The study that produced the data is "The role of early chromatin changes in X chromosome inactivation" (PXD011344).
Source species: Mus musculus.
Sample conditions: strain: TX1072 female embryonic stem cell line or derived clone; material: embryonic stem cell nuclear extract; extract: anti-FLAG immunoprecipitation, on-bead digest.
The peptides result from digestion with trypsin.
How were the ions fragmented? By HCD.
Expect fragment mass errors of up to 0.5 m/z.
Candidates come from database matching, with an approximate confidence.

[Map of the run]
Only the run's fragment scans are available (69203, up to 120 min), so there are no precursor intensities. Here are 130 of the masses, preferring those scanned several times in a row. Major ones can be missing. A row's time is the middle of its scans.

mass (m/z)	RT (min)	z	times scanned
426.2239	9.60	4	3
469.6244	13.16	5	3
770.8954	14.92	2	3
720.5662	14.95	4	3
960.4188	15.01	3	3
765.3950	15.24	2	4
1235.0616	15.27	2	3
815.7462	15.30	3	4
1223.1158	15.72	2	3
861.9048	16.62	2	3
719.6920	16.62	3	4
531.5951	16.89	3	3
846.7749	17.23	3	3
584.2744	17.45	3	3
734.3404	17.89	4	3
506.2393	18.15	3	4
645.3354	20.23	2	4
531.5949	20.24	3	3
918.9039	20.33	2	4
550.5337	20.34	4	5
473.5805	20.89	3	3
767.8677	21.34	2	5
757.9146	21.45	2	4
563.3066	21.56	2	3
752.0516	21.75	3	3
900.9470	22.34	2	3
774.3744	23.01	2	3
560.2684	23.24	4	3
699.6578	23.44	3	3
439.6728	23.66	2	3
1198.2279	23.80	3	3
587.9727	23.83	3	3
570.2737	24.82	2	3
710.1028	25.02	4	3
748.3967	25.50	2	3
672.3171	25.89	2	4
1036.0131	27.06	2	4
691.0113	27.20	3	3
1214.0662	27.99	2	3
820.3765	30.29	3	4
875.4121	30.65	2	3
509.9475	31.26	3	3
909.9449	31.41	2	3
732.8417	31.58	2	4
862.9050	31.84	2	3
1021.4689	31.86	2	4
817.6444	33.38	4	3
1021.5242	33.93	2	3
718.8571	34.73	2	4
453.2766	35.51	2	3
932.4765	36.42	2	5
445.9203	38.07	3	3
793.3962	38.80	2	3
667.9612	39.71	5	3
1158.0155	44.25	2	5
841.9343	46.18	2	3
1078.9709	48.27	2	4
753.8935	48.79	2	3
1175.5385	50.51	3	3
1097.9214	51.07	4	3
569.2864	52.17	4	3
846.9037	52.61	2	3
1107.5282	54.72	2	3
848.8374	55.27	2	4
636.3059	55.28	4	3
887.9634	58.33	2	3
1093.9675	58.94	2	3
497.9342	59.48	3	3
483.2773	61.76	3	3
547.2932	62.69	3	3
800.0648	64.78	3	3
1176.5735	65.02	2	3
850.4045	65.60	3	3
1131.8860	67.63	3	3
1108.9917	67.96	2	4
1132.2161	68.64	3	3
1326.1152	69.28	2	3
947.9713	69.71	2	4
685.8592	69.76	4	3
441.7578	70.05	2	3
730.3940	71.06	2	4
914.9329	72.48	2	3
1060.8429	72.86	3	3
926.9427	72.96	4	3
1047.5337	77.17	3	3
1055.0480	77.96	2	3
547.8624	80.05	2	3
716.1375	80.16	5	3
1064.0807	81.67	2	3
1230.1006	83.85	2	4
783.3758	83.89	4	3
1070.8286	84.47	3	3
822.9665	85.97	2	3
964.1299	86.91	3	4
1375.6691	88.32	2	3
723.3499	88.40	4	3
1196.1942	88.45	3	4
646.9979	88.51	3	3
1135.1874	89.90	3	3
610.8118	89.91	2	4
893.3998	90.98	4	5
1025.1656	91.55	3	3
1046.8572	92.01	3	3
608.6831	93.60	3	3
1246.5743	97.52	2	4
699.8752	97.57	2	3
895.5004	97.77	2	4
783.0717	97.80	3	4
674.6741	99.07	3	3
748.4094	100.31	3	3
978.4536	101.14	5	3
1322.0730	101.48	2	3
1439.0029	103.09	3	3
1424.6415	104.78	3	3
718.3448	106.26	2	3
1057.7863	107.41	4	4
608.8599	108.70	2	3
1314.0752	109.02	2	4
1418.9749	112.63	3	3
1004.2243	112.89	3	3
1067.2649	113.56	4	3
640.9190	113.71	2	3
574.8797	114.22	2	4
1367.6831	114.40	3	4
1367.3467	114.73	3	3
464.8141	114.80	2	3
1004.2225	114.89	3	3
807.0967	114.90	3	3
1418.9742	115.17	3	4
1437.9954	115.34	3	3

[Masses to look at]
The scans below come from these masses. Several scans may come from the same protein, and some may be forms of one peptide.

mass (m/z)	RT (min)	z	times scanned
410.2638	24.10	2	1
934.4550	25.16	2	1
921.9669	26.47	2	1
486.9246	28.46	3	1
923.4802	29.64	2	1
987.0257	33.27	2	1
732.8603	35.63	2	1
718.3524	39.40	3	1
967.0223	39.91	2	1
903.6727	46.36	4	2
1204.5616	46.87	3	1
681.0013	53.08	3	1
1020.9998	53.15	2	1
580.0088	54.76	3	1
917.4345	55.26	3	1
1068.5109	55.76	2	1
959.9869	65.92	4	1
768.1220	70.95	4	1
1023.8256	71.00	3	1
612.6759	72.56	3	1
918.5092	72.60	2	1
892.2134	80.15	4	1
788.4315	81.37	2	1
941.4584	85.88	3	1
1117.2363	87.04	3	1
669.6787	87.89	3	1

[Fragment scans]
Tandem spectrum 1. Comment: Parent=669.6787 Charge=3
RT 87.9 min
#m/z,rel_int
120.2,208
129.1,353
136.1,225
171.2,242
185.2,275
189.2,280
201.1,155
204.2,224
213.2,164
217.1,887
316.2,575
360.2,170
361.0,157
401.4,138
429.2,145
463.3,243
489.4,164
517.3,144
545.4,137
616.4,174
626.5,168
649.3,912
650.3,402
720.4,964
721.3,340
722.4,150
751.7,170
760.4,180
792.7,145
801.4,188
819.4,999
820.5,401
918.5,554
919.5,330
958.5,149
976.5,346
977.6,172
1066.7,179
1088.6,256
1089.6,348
Assignments: 204.2 y2, 360.2 y4, 463.3 y5, 649.3 y7, 720.4 y8, 819.4 y9, 918.5 y10, 1088.6 y12, 217.1 b2, 316.2 b3, 429.2 b4, 976.5 b10, 1089.6 b11, 129.1 y1-H2O, 801.4 y9-H2O, 958.5 b10-H2O, 189.2 a2, 616.4 a7, 120.2 immonium F, 650.3 y7+i, 721.3 y8+i, 820.5 y9+i, 977.6 b10+i
Proposed sequence: SEVLGSAFQGLVVAGECGVGK
Confidence: 0.99
Source protein: LINE-1 type transposase domain-containing protein 1 (L1td1, G3UYN0)

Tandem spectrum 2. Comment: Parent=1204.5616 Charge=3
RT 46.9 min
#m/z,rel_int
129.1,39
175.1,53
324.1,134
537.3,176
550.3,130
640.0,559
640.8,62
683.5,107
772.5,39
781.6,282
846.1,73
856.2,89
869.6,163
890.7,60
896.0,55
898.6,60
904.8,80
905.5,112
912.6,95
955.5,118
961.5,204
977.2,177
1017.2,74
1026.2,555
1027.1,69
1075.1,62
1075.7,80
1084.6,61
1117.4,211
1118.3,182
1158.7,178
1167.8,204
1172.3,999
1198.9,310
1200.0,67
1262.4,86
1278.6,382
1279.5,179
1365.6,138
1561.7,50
Assignments: 175.1 y1, 537.3 y5, 898.6 y8, 955.5 y9, 1084.6 y10, 1278.6 y12, 640.0 y12^2, 1365.6 y13, 683.5 y13^2, 1561.7 y15, 781.6 y15^2, 846.1 y16^2, 324.1 b2, 550.3 b4, 869.6 b16^2, 904.8 b17^2, 961.5 b18^2, 1026.2 b19^2, 1167.8 b22^2, 856.2 b17-H3PO4^2, 896.0 b17-H2O^2, 912.6 b18-H3PO4^2, 977.2 b19-H3PO4^2, 1017.2 b19-H2O^2, 1075.1 b21-H3PO4^2, 1158.7 b22-H2O^2, 129.1 a1, 1172.3 p-H3PO4^3, 1198.9 p-H2O^3, 1279.5 y12+i
Proposed sequence: RS[+79.9663]PEPSKTSVLGSSEDAIEPVSPPEGMTEPGHAR
Confidence: 0.85
Source protein: Nuclear receptor corepressor 2 (Ncor2, Q9WU42)

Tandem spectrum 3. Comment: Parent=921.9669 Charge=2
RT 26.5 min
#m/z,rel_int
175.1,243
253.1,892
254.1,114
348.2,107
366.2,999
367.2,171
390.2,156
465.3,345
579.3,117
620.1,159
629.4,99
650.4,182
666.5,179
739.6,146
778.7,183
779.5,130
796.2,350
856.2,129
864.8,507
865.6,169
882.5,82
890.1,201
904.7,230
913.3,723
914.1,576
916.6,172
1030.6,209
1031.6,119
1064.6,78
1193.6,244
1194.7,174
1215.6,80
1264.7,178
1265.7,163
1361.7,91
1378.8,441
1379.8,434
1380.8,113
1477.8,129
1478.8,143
Assignments: 175.1 y1, 390.2 y3, 666.5 y5, 779.5 y6, 916.6 y7, 1030.6 y8, 1193.6 y9, 1264.7 y10, 1378.8 y11, 1477.8 y12, 739.6 y12^2, 796.2 y13^2, 864.8 y14^2, 253.1 b2, 366.2 b3, 465.3 b4, 579.3 b5, 650.4 b6, 1064.6 b9, 1361.7 y11-NH3, 348.2 b3-H2O, 913.3 p-H2O^2, 367.2 b3+i, 1031.6 y8+i, 1194.7 y9+i, 1265.7 y10+i, 1379.8 y11+i, 1478.8 y12+i
Proposed sequence: DHLVNAYNHLFESKR
Confidence: 0.99
Source protein: Peptidyl-prolyl cis-trans isomerase FKBP3 (Fkbp3, Q62446)

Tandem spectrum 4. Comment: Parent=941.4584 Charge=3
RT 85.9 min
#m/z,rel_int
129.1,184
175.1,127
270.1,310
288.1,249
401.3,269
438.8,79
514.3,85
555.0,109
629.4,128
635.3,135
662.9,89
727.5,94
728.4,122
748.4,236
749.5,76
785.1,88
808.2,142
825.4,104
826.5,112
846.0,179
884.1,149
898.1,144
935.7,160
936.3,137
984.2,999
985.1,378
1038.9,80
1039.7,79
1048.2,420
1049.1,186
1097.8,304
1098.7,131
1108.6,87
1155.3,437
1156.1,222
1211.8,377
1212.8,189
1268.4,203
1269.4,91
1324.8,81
Assignments: 635.3 y5, 748.4 y6, 438.8 y7^2, 1108.6 y9, 555.0 y9^2, 662.9 y11^2, 727.5 y12^2, 785.1 y13^2, 984.2 y16^2, 1048.2 y17^2, 1097.8 y18^2, 1155.3 y19^2, 1211.8 y20^2, 808.2 y20^3, 1268.4 y21^2, 846.0 y21^3, 288.1 b3, 401.3 b4, 514.3 b5, 629.4 b6, 728.4 b7, 270.1 b3-H2O, 175.1 y1 or b2, 1324.8 y22^2 or b23^2, 749.5 y6+i
Proposed sequence: SSILLDVKPWDDETDMTKLEECVR
Confidence: 0.99
Source protein: Elongation factor 1-beta (Eef1b, O70251)

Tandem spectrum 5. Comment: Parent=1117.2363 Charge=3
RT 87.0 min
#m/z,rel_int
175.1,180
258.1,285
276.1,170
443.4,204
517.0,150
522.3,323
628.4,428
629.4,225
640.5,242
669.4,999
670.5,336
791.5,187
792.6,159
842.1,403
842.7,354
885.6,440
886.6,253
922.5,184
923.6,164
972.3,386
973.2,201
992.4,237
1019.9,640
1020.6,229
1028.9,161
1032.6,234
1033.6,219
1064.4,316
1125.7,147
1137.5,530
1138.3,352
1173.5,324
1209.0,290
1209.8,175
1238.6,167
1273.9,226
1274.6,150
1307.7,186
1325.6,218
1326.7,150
Assignments: 669.4 y6, 885.6 y8, 443.4 y8^2, 1032.6 y9, 517.0 y9^2, 972.3 y18^2, 1064.4 y20^2, 1137.5 y21^2, 1173.5 y22^2, 1209.0 y23^2, 992.4 y28^3, 276.1 b3, 258.1 b3-H2O, 1274.6 b25-NH3^2 or b25-H2O^2, 670.5 y6+i, 886.6 y8+i
Proposed sequence: GSMVGPFQEAAFALPVSGMDKPVFTDPPVKTK with an M+1 precursor
Confidence: 0.40
Alternatives: GSMVGPFQ[+0.9840]EAAFALPVSGMDKPVFTDPPVKTK (0.10)
Deamidation and a 13C precursor both add about 1 Da.
Source protein: Peptidyl-prolyl cis-trans isomerase NIMA-interacting 4 (Pin4, Q9CWW6), if the peptide is right

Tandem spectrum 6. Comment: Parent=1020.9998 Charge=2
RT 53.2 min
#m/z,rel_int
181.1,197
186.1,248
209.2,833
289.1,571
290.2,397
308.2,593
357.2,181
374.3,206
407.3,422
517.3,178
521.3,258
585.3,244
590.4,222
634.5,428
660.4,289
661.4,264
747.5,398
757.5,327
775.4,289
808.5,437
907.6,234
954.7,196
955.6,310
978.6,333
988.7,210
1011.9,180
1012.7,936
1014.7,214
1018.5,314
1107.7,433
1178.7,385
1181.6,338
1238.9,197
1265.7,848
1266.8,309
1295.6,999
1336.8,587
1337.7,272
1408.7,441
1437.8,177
Assignments: 374.3 y3, 590.4 y5, 661.4 y6, 808.5 y7, 907.6 y8, 978.6 y9, 1107.7 y10, 1178.7 y11, 1265.7 y12, 1336.8 y13, 1437.8 y14, 186.1 b2, 289.1 b3, 517.3 b5, 1011.9 p-H2O^2, 1266.8 y12+i, 1337.7 y13+i
Proposed sequence: ANCIDSTASAEAVFASEVKK
Confidence: 0.99
Source protein: rRNA 2'-O-methyltransferase fibrillarin (Fbl, P35550)

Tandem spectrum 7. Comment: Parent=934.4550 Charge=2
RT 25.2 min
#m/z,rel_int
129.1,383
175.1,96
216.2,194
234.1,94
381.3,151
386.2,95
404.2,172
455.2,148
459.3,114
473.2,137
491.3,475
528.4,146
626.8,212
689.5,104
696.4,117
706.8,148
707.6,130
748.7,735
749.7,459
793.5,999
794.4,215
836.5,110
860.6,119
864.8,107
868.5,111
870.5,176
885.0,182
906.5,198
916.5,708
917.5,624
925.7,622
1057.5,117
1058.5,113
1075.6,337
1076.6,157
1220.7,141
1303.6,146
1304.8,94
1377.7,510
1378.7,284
Assignments: 234.1 y2, 381.3 y3, 528.4 y4, 696.4 y6, 793.5 y7, 1377.7 y13, 689.5 y13^2, 404.2 b4, 491.3 b5, 1075.6 b11, 129.1 y1-H2O, 216.2 y2-H2O, 386.2 b4-H2O, 473.2 b5-H2O, 1057.5 b11-H2O, 925.7 p-H2O^2, 794.4 y7+i, 1076.6 b11+i, 1378.7 y13+i
Proposed sequence: MGSKSPGNTSQPPAFFSK
Confidence: 0.99
Source protein: Nuclear receptor corepressor 2 (Ncor2, Q9WU42)

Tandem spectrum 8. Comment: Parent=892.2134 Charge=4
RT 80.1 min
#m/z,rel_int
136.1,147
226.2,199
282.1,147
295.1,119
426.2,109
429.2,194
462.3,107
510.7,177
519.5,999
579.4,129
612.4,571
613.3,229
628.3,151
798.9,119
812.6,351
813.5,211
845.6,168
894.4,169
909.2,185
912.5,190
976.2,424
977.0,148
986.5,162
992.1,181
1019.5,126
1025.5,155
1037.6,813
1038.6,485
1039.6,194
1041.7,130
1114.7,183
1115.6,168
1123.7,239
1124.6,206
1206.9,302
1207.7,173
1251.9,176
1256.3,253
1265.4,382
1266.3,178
Assignments: 612.4 y6, 812.6 y8, 1037.6 y10, 519.5 y10^2, 1025.5 y20^2, 282.1 b3, 429.2 b4, 912.5 b8, 976.2 b17^2, 1123.7 b20^2, 1265.4 b23^2, 894.4 b8-H2O, 1114.7 b20-H2O^2, 1206.9 b22-H2O^2, 1256.3 b23-H2O^2, 136.1 immonium Y, 613.3 y6+i, 813.5 y8+i, 1038.6 y10+i
Proposed sequence: SGHFPWTVPSQEYSHPLPPTPSVPQSLPGLAVR
Confidence: 0.90
Source protein: E3 ubiquitin-protein ligase TRIM8 (Trim8, Q99PJ2)

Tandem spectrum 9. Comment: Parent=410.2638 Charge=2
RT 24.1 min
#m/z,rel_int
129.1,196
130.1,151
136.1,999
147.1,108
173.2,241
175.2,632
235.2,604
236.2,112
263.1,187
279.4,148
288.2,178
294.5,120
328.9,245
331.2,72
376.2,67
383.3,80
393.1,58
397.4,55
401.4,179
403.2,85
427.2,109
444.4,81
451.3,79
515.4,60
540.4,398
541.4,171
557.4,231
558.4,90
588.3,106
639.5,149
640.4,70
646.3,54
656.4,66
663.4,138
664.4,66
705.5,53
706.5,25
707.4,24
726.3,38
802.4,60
Assignments: none
Proposed sequence: not identified

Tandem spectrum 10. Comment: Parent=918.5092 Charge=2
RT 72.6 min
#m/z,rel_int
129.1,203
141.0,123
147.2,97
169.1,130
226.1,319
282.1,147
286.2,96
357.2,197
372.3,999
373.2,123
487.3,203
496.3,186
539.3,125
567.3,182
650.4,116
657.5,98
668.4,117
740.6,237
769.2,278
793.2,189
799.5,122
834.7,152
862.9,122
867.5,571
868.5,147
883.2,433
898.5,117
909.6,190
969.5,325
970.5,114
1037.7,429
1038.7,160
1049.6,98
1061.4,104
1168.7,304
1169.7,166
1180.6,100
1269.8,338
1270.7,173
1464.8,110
Assignments: 147.2 y1, 372.3 y3, 487.3 y4, 657.5 y6, 867.5 y8, 1037.7 y10, 1168.7 y11, 1269.8 y12, 740.6 y14^2, 769.2 y15^2, 834.7 y16^2, 883.2 y17^2, 169.1 b2, 357.2 b4, 567.3 b6, 668.4 b7, 799.5 b8, 969.5 b10, 1464.8 b15, 129.1 y1-H2O, 282.1 b3-H2O, 650.4 b7-H2O, 141.0 a2, 539.3 a6, 909.6 p-H2O^2, 373.2 y3+i, 868.5 y8+i, 970.5 b10+i, 1038.7 y10+i, 1169.7 y11+i, 1270.7 y12+i
Proposed sequence: APMGPLTMGLPLAVDPKK
Confidence: 0.99
Source protein: Nuclear receptor corepressor 2 (Ncor2, Q9WU42)

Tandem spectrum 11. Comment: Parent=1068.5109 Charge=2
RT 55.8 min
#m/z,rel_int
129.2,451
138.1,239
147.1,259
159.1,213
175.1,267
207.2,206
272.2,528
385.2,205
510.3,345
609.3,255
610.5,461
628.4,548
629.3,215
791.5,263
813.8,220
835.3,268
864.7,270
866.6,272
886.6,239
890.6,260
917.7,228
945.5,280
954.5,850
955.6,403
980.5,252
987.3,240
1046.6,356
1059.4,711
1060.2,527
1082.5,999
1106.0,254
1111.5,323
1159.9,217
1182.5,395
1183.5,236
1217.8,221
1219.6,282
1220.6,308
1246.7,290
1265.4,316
Assignments: 175.1 y1, 272.2 y2, 385.2 y3, 609.3 y5, 954.5 y8, 1082.5 y10, 1219.6 y11, 610.5 y11^2, 813.8 y14^2, 864.7 y15^2, 510.3 b5, 1111.5 b10, 1182.5 b11, 1059.4 p-H2O^2, 955.6 y8+i, 1183.5 b11+i
Proposed sequence: [-17.0265]-QSPLTYEDHGAPFTSHLPR
Confidence: 0.99
Source protein: Nuclear receptor corepressor 2 (Ncor2, Q9WU42)

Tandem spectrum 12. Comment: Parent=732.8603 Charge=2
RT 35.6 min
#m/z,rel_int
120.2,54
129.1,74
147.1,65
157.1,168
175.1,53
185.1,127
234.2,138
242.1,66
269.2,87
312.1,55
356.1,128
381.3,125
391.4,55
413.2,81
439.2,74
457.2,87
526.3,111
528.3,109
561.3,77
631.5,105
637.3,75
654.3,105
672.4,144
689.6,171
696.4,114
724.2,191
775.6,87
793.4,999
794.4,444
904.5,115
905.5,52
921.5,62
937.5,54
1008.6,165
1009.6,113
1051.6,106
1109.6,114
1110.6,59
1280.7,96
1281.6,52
Against scan 7, this peptide measures about 403.19 Da lighter. Shared peaks include scan 7's y2, y3, y4, y6, y7 and y13^2. Shifted by that mass: scan 7's b11 to 672.4 (b7 here).
Assignments: 147.1 y1, 234.2 y2, 381.3 y3, 528.3 y4, 696.4 y6, 793.4 y7, 921.5 y8, 1008.6 y9, 1109.6 y10, 1280.7 y12, 689.6 y13^2, 185.1 b2, 242.1 b3, 356.1 b4, 457.2 b5, 672.4 b7, 937.5 b10, 129.1 y1-H2O, 904.5 y8-NH3, 439.2 b5-H2O, 526.3 b6-H2O, 654.3 b7-H2O, 157.1 a2, 724.2 p-H2O^2, 120.2 immonium F, 794.4 y7+i, 905.5 y8-NH3+i, 1009.6 y9+i, 1110.6 y10+i, 1281.6 y12+i
Proposed sequence: SPGNTSQPPAFFSK
Confidence: 0.99
Source protein: Nuclear receptor corepressor 2 (Ncor2, Q9WU42)

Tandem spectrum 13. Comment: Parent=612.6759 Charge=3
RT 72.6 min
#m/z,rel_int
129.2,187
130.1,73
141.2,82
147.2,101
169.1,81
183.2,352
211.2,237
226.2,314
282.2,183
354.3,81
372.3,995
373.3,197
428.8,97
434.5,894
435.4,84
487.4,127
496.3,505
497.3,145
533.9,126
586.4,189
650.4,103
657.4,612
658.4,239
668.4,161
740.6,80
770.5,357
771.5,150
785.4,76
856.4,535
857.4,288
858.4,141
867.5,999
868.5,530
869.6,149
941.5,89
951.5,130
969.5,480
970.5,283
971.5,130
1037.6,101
The same neutral mass as scan 10, at another charge and at about the same time. Recurring here: that scan's b10, y1, y3, y4, y6, y8, y10 and y14^2.
Assignments: 147.2 y1, 372.3 y3, 487.4 y4, 586.4 y5, 657.4 y6, 770.5 y7, 867.5 y8, 434.5 y8^2, 1037.6 y10, 740.6 y14^2, 169.1 b2, 668.4 b7, 856.4 b9, 428.8 b9^2, 969.5 b10, 533.9 b11^2, 129.2 y1-H2O, 354.3 y3-H2O, 282.2 b3-H2O, 650.4 b7-H2O, 951.5 b10-H2O, 141.2 a2, 373.3 y3+i, 658.4 y6+i, 771.5 y7+i, 857.4 b9+i, 868.5 y8+i, 970.5 b10+i
Proposed sequence: APMGPLTMGLPLAVDPKK
Confidence: 0.99
Source protein: Nuclear receptor corepressor 2 (Ncor2, Q9WU42)

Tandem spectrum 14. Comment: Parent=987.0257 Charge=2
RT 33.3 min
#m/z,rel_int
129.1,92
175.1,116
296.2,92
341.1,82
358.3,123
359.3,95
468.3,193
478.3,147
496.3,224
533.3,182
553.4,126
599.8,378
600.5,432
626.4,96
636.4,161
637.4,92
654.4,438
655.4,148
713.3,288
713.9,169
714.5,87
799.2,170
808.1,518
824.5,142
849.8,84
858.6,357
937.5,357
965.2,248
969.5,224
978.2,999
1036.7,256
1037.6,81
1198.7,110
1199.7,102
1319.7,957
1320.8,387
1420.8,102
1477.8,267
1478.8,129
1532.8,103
Assignments: 175.1 y1, 533.3 y5, 824.5 y7, 1036.7 y9, 1319.7 y12, 1420.8 y13, 1477.8 y14, 808.1 y15^2, 858.6 y16^2, 359.3 b4, 496.3 b5, 553.4 b6, 654.4 b7, 358.3 y3-NH3, 799.2 y15-H2O^2, 341.1 b4-H2O, 478.3 b5-H2O, 636.4 b7-H2O, 468.3 a5, 626.4 a7, 937.5 y8 or b10, 978.2 p-H2O^2, 655.4 b7+i, 1037.6 y9+i, 1320.8 y12+i, 1478.8 y14+i
Proposed sequence: GSITHGTPADVLYKGTISR
Confidence: 0.99
Source protein: Nuclear receptor corepressor 2 (Ncor2, Q9WU42)

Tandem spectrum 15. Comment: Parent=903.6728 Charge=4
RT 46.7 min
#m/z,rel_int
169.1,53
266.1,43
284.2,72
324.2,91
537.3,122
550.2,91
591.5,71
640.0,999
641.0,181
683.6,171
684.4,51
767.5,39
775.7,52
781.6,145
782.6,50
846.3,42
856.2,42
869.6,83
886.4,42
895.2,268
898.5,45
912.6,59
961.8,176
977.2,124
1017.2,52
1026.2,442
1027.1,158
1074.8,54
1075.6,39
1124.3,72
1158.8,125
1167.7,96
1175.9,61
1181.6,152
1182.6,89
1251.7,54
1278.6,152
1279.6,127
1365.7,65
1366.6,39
Assignments: none
Proposed sequence: unknown

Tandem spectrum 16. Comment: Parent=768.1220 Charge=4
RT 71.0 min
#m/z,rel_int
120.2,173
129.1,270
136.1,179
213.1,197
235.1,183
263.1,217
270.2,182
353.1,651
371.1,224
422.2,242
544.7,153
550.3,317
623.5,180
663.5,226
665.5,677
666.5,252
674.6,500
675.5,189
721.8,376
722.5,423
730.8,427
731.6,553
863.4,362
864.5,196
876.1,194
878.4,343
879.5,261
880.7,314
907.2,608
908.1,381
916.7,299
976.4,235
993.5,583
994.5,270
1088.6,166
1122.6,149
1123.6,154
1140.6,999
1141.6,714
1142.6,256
Assignments: 422.2 y4, 550.3 y5, 663.5 y6, 878.4 y8, 993.5 y9, 1140.6 y10, 1088.6 b9, 544.7 b9^2, 674.6 b12^2, 730.8 b13^2, 129.1 y1-H2O, 976.4 y9-NH3, 1122.6 y10-H2O, 1123.6 y10-NH3, 907.2 b17-H2O^2, 120.2 immonium F, 136.1 immonium Y, 994.5 y9+i, 1141.6 y10+i
Proposed sequence: KGDVVHCWYTGTLPDGTVFDTNIQTSSK
Confidence: 0.90
Source protein: Peptidyl-prolyl cis-trans isomerase FKBP3 (Fkbp3, Q62446)

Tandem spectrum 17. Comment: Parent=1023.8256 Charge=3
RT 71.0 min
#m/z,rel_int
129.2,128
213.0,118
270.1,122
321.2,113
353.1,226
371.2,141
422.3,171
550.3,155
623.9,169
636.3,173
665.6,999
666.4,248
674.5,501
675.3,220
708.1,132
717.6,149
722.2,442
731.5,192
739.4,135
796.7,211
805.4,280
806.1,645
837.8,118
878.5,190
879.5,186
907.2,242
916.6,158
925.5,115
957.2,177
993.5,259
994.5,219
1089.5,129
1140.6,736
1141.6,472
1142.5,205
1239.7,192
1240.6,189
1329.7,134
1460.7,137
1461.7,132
The same neutral mass as scan 16, in a different charge state and at about the same time. Recurring here: that scan's b12^2, y4, y5, y8, y9 and y10.
Assignments: 321.2 y3, 422.3 y4, 550.3 y5, 878.5 y8, 993.5 y9, 1140.6 y10, 1239.7 y11, 805.4 y15^2, 636.3 b6, 739.4 b7, 925.5 b8, 623.9 b11^2, 674.5 b12^2, 1460.7 b13, 129.2 y1-H2O, 796.7 y15-H2O^2, 1329.7 b12-H2O, 665.6 b12-H2O^2, 1141.6 y10+i, 1240.6 y11+i, 1461.7 b13+i
Proposed sequence: KGDVVHCWYTGTLPDGTVFDTNIQTSSK
Confidence: 0.99
Source protein: Peptidyl-prolyl cis-trans isomerase FKBP3 (Fkbp3, Q62446)

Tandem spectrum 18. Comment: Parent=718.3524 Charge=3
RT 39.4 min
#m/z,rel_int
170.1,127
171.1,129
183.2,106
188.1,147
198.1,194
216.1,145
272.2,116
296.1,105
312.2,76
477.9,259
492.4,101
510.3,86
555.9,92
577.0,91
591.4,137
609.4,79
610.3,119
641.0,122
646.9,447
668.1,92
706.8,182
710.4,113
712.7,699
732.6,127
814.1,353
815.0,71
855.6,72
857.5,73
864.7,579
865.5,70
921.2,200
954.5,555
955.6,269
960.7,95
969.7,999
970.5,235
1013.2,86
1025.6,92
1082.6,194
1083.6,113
Compared with scan 11, the neutral mass is about 17.03 Da heavier. Shared peaks include that scan's y2, y5, y8, y10, y11^2, y14^2 and y15^2.
Assignments: 272.2 y2, 609.4 y5, 710.4 y6, 857.5 y7, 954.5 y8, 477.9 y8^2, 1025.6 y9, 1082.6 y10, 610.3 y11^2, 668.1 y12^2, 732.6 y13^2, 814.1 y14^2, 864.7 y15^2, 577.0 y15^3, 921.2 y16^2, 969.7 y17^2, 646.9 y17^3, 1013.2 y18^2, 216.1 b2, 855.6 y15-H2O^2, 960.7 y17-H2O^2, 198.1 b2-H2O, 296.1 b3-NH3, 510.3 b5-NH3, 555.9 b10-H2O^2, 188.1 a2, 591.4 b11-H2O^2 or y5-H2O, 712.7 p-H2O^3, 955.6 y8+i, 1083.6 y10+i
Proposed sequence: QSPLTYEDHGAPFTSHLPR
Confidence: 0.99
Source protein: Nuclear receptor corepressor 2 (Ncor2, Q9WU42)

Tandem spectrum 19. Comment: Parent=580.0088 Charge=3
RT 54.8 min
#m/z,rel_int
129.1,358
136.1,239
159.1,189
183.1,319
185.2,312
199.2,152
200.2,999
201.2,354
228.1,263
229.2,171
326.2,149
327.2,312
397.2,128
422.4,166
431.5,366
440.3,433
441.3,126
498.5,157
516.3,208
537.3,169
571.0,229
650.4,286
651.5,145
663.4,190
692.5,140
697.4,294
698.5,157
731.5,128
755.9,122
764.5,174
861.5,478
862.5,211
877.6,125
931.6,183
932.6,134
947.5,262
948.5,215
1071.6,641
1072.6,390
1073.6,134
Assignments: 663.4 y7, 861.5 y9, 431.5 y9^2, 1071.6 y11, 755.9 y15^2, 228.1 b2, 877.6 b8, 129.1 y1-H2O, 422.4 y9-H2O^2, 537.3 b5-NH3, 650.4 b6-NH3, 200.2 a2, 764.5 y8 or b7, 651.5 b6-NH3+i, 862.5 y9+i, 1072.6 y11+i
Proposed sequence: NLPTKIPLPTTLASGSK
Confidence: 0.90
Source protein: Transmembrane protein 131 (Tmem131, O70472)

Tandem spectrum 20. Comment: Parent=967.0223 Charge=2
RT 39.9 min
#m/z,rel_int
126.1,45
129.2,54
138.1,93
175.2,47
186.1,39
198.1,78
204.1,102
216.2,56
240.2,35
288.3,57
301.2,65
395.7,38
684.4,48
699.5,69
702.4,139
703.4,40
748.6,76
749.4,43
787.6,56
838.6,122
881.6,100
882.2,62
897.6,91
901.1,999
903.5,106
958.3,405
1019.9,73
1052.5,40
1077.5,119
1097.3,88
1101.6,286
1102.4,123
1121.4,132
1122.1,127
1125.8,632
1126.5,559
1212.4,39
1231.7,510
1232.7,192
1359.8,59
Assignments: 175.2 y1, 288.3 y2, 787.6 y6, 1231.7 y10, 1359.8 y11, 838.6 y14^2, 702.4 b6, 240.2 b2-H2O, 684.4 b6-H2O, 958.3 p-H2O^2, 703.4 b6+i, 1232.7 y10+i
Proposed sequence: EKTQSKPFSIQELELR
Confidence: 0.90
Source protein: Nuclear receptor corepressor 2 (Ncor2, Q9WU42)

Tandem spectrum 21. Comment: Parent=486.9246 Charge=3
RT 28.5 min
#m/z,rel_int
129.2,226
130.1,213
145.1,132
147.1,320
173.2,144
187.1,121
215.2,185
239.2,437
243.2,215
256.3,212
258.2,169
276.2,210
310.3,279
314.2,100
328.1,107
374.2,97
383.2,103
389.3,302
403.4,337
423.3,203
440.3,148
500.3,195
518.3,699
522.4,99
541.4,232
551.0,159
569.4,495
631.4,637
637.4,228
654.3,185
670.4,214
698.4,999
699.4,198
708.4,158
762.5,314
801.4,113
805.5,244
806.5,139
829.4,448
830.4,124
Relative to scan 14, this peptide measures about 514.28 Da lighter. Recurring here: scan 14's b7. Moved by the same mass, divided by the ion's charge: scan 14's y7 to 310.3 (y2 here), y9 to 522.4 (y4 here), y12 to 805.5 (y7 here), y15^2 to 551.0 (y10^2 here).
Assignments: 147.1 y1, 310.3 y2, 423.3 y3, 522.4 y4, 637.4 y5, 708.4 y6, 805.5 y7, 403.4 y7^2, 551.0 y10^2, 145.1 b2, 258.2 b3, 654.3 b7, 328.1 b7^2, 129.2 y1-H2O, 806.5 y7+i
Proposed sequence: GSITHGTPADVLYK
Confidence: 0.99
Source protein: Nuclear receptor corepressor 2 (Ncor2, Q9WU42)

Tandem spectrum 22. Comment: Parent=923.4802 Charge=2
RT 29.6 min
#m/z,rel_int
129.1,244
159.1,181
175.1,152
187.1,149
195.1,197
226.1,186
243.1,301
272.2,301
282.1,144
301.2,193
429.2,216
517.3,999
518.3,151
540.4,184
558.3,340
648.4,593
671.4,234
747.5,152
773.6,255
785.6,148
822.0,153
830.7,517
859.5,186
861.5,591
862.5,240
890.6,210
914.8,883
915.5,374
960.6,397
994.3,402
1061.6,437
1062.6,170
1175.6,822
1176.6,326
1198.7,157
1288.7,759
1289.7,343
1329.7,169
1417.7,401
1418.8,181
Assignments: 175.1 y1, 517.3 y5, 648.4 y6, 747.5 y7, 861.5 y8, 960.6 y9, 1061.6 y10, 1175.6 y11, 1288.7 y12, 1417.7 y13, 773.6 y14^2, 830.7 y15^2, 187.1 b2, 301.2 b3, 429.2 b4, 558.3 b5, 671.4 b6, 785.6 b7, 1198.7 b11, 1329.7 b12, 540.4 b5-H2O, 159.1 a2, 914.8 p-H2O^2, 518.3 y5+i, 862.5 y8+i, 1062.6 y10+i, 1176.6 y11+i, 1289.7 y12+i, 1418.8 y13+i
Proposed sequence: SVNKELNTVNVMPSASR
Confidence: 0.99
Source protein: Cullin-7 (Cul7, Q8VE73)

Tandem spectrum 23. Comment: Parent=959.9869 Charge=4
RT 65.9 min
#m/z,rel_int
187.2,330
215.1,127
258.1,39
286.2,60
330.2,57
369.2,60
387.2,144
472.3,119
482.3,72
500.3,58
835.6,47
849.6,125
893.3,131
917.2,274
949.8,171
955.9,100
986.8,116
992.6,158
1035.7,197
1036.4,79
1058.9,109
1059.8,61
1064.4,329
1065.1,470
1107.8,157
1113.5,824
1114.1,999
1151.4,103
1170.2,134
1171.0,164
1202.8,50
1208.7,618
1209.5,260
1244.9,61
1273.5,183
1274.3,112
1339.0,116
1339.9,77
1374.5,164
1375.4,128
Assignments: none
Proposed sequence: none found

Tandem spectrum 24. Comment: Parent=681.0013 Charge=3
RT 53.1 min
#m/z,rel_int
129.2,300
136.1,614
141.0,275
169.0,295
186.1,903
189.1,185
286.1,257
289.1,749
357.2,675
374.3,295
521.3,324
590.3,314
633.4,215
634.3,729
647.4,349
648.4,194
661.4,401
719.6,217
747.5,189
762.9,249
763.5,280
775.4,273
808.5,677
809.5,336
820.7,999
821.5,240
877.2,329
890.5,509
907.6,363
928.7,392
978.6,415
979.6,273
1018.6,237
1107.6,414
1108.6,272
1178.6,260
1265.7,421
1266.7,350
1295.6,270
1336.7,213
The same neutral mass as scan 6, at another charge and at about the same time. Shared peaks include scan 6's y6, y7, y8, y9, y10, y11, y12 and y13.
Assignments: 374.3 y3, 590.3 y5, 661.4 y6, 808.5 y7, 907.6 y8, 978.6 y9, 1107.6 y10, 1178.6 y11, 1265.7 y12, 633.4 y12^2, 1336.7 y13, 719.6 y14^2, 762.9 y15^2, 820.7 y16^2, 877.2 y17^2, 928.7 y18^2, 186.1 b2, 289.1 b3, 129.2 y1-H2O, 169.0 b2-NH3, 809.5 y7+i, 979.6 y9+i, 1108.6 y10+i, 1266.7 y12+i
Proposed sequence: ANCIDSTASAEAVFASEVKK
Confidence: 0.99
Source protein: rRNA 2'-O-methyltransferase fibrillarin (Fbl, P35550)

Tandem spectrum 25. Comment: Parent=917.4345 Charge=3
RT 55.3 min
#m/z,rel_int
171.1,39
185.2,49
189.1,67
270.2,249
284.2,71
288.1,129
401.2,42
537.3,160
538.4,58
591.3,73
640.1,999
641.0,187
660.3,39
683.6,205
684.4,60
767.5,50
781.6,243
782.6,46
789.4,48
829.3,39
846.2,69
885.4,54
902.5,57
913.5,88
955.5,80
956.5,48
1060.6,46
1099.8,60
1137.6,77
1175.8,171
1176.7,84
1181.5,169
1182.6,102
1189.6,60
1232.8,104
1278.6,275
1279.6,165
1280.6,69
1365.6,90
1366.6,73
Relative to scan 2, the neutral mass is about 861.38 Da lighter. The peaks in common include that scan's y5, y9, y12, y12^2, y13, y13^2, y15^2 and y16^2.
Assignments: 537.3 y5, 767.5 y7, 955.5 y9, 1181.5 y11, 591.3 y11^2, 1278.6 y12, 640.1 y12^2, 1365.6 y13, 683.6 y13^2, 781.6 y15^2, 846.2 y16^2, 902.5 y17^2, 189.1 b2, 288.1 b3, 401.2 b4, 1060.6 b11, 1189.6 b12, 171.1 b2-H2O, 270.2 b3-H2O, 1175.8 y23^2 or b24-H2O^2, 538.4 y5+i, 956.5 y9+i, 1182.6 y11+i, 1279.6 y12+i, 1366.6 y13+i
Proposed sequence: TSVLGSSEDAIEPVSPPEGMTEPGHAR
Confidence: 0.90
Source protein: Nuclear receptor corepressor 2 (Ncor2, Q9WU42)

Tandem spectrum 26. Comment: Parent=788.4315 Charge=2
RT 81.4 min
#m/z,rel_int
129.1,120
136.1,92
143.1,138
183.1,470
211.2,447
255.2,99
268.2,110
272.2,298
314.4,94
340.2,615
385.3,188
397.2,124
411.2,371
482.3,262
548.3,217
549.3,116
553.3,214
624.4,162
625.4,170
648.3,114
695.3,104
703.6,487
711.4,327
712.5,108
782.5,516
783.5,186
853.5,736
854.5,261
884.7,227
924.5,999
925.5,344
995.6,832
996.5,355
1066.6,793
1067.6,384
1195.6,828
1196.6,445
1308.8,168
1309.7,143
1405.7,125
Assignments: 272.2 y2, 385.3 y3, 548.3 y4, 711.4 y5, 782.5 y6, 853.5 y7, 924.5 y8, 995.6 y9, 1066.6 y10, 1195.6 y11, 1308.8 y12, 1405.7 y13, 703.6 y13^2, 268.2 b3, 255.2 y2-NH3, 143.1 a2, 482.3 a5, 553.3 a6, 624.4 a7, 136.1 immonium Y, 712.5 y5+i, 783.5 y6+i, 854.5 y7+i, 925.5 y8+i, 996.5 y9+i, 1067.6 y10+i, 1196.6 y11+i, 1309.7 y12+i
Proposed sequence: GIPLEAAAAAYYLPR
Confidence: 0.99
Source protein: Nuclear receptor corepressor 2 (Ncor2, Q9WU42)

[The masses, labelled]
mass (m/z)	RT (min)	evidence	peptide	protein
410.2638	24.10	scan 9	unassigned	-
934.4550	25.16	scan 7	MGSKSPGNTSQPPAFFSK	Ncor2
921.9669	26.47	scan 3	DHLVNAYNHLFESKR	Fkbp3
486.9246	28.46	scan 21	GSITHGTPADVLYK	Ncor2
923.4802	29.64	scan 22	SVNKELNTVNVMPSASR	Cul7
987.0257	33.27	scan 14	GSITHGTPADVLYKGTISR	Ncor2
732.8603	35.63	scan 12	SPGNTSQPPAFFSK	Ncor2
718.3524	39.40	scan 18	QSPLTYEDHGAPFTSHLPR	Ncor2
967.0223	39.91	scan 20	EKTQSKPFSIQELELR	Ncor2
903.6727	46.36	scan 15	unassigned	-
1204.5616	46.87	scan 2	RS[+79.9663]PEPSKTSVLGSSEDAIEPVSPPEGMTEPGHAR	Ncor2
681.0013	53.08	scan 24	ANCIDSTASAEAVFASEVKK	Fbl
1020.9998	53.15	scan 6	ANCIDSTASAEAVFASEVKK	Fbl
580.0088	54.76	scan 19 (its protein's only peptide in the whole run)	NLPTKIPLPTTLASGSK	Tmem131 (rests on one peptide)
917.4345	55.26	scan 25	TSVLGSSEDAIEPVSPPEGMTEPGHAR	Ncor2
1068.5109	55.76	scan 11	[-17.0265]-QSPLTYEDHGAPFTSHLPR	Ncor2
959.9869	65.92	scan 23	unassigned	-
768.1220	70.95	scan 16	KGDVVHCWYTGTLPDGTVFDTNIQTSSK	Fkbp3
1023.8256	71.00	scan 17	KGDVVHCWYTGTLPDGTVFDTNIQTSSK	Fkbp3
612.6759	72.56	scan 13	APMGPLTMGLPLAVDPKK	Ncor2
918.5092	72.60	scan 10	APMGPLTMGLPLAVDPKK	Ncor2
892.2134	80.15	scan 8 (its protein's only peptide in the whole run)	SGHFPWTVPSQEYSHPLPPTPSVPQSLPGLAVR	Trim8 (rests on one peptide)
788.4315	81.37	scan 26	GIPLEAAAAAYYLPR	Ncor2
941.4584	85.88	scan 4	SSILLDVKPWDDETDMTKLEECVR	Eef1b
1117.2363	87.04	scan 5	GSMVGPFQEAAFALPVSGMDKPVFTDPPVKTK with an M+1 precursor (only a guess)	Pin4, if the peptide is right
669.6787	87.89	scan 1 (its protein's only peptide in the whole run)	SEVLGSAFQGLVVAGECGVGK	L1td1 (rests on one peptide)

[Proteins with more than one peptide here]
- Scans 2, 7, 10, 11, 12, 13, 14, 18, 20, 21, 25 and 26: 10 peptides of Nuclear receptor corepressor 2 (Ncor2, Q9WU42). These scans cover residues 1149-1166, 1196-1214, 1508-1526, 1610-1624, 1978-1993, 2160-2193 and 2211-2228 of its 2472 residues.
- Scans 3, 16 and 17: 2 peptides of Peptidyl-prolyl cis-trans isomerase FKBP3 (Fkbp3, Q62446). These scans cover residues 57-71 and 127-154 of its 224 residues.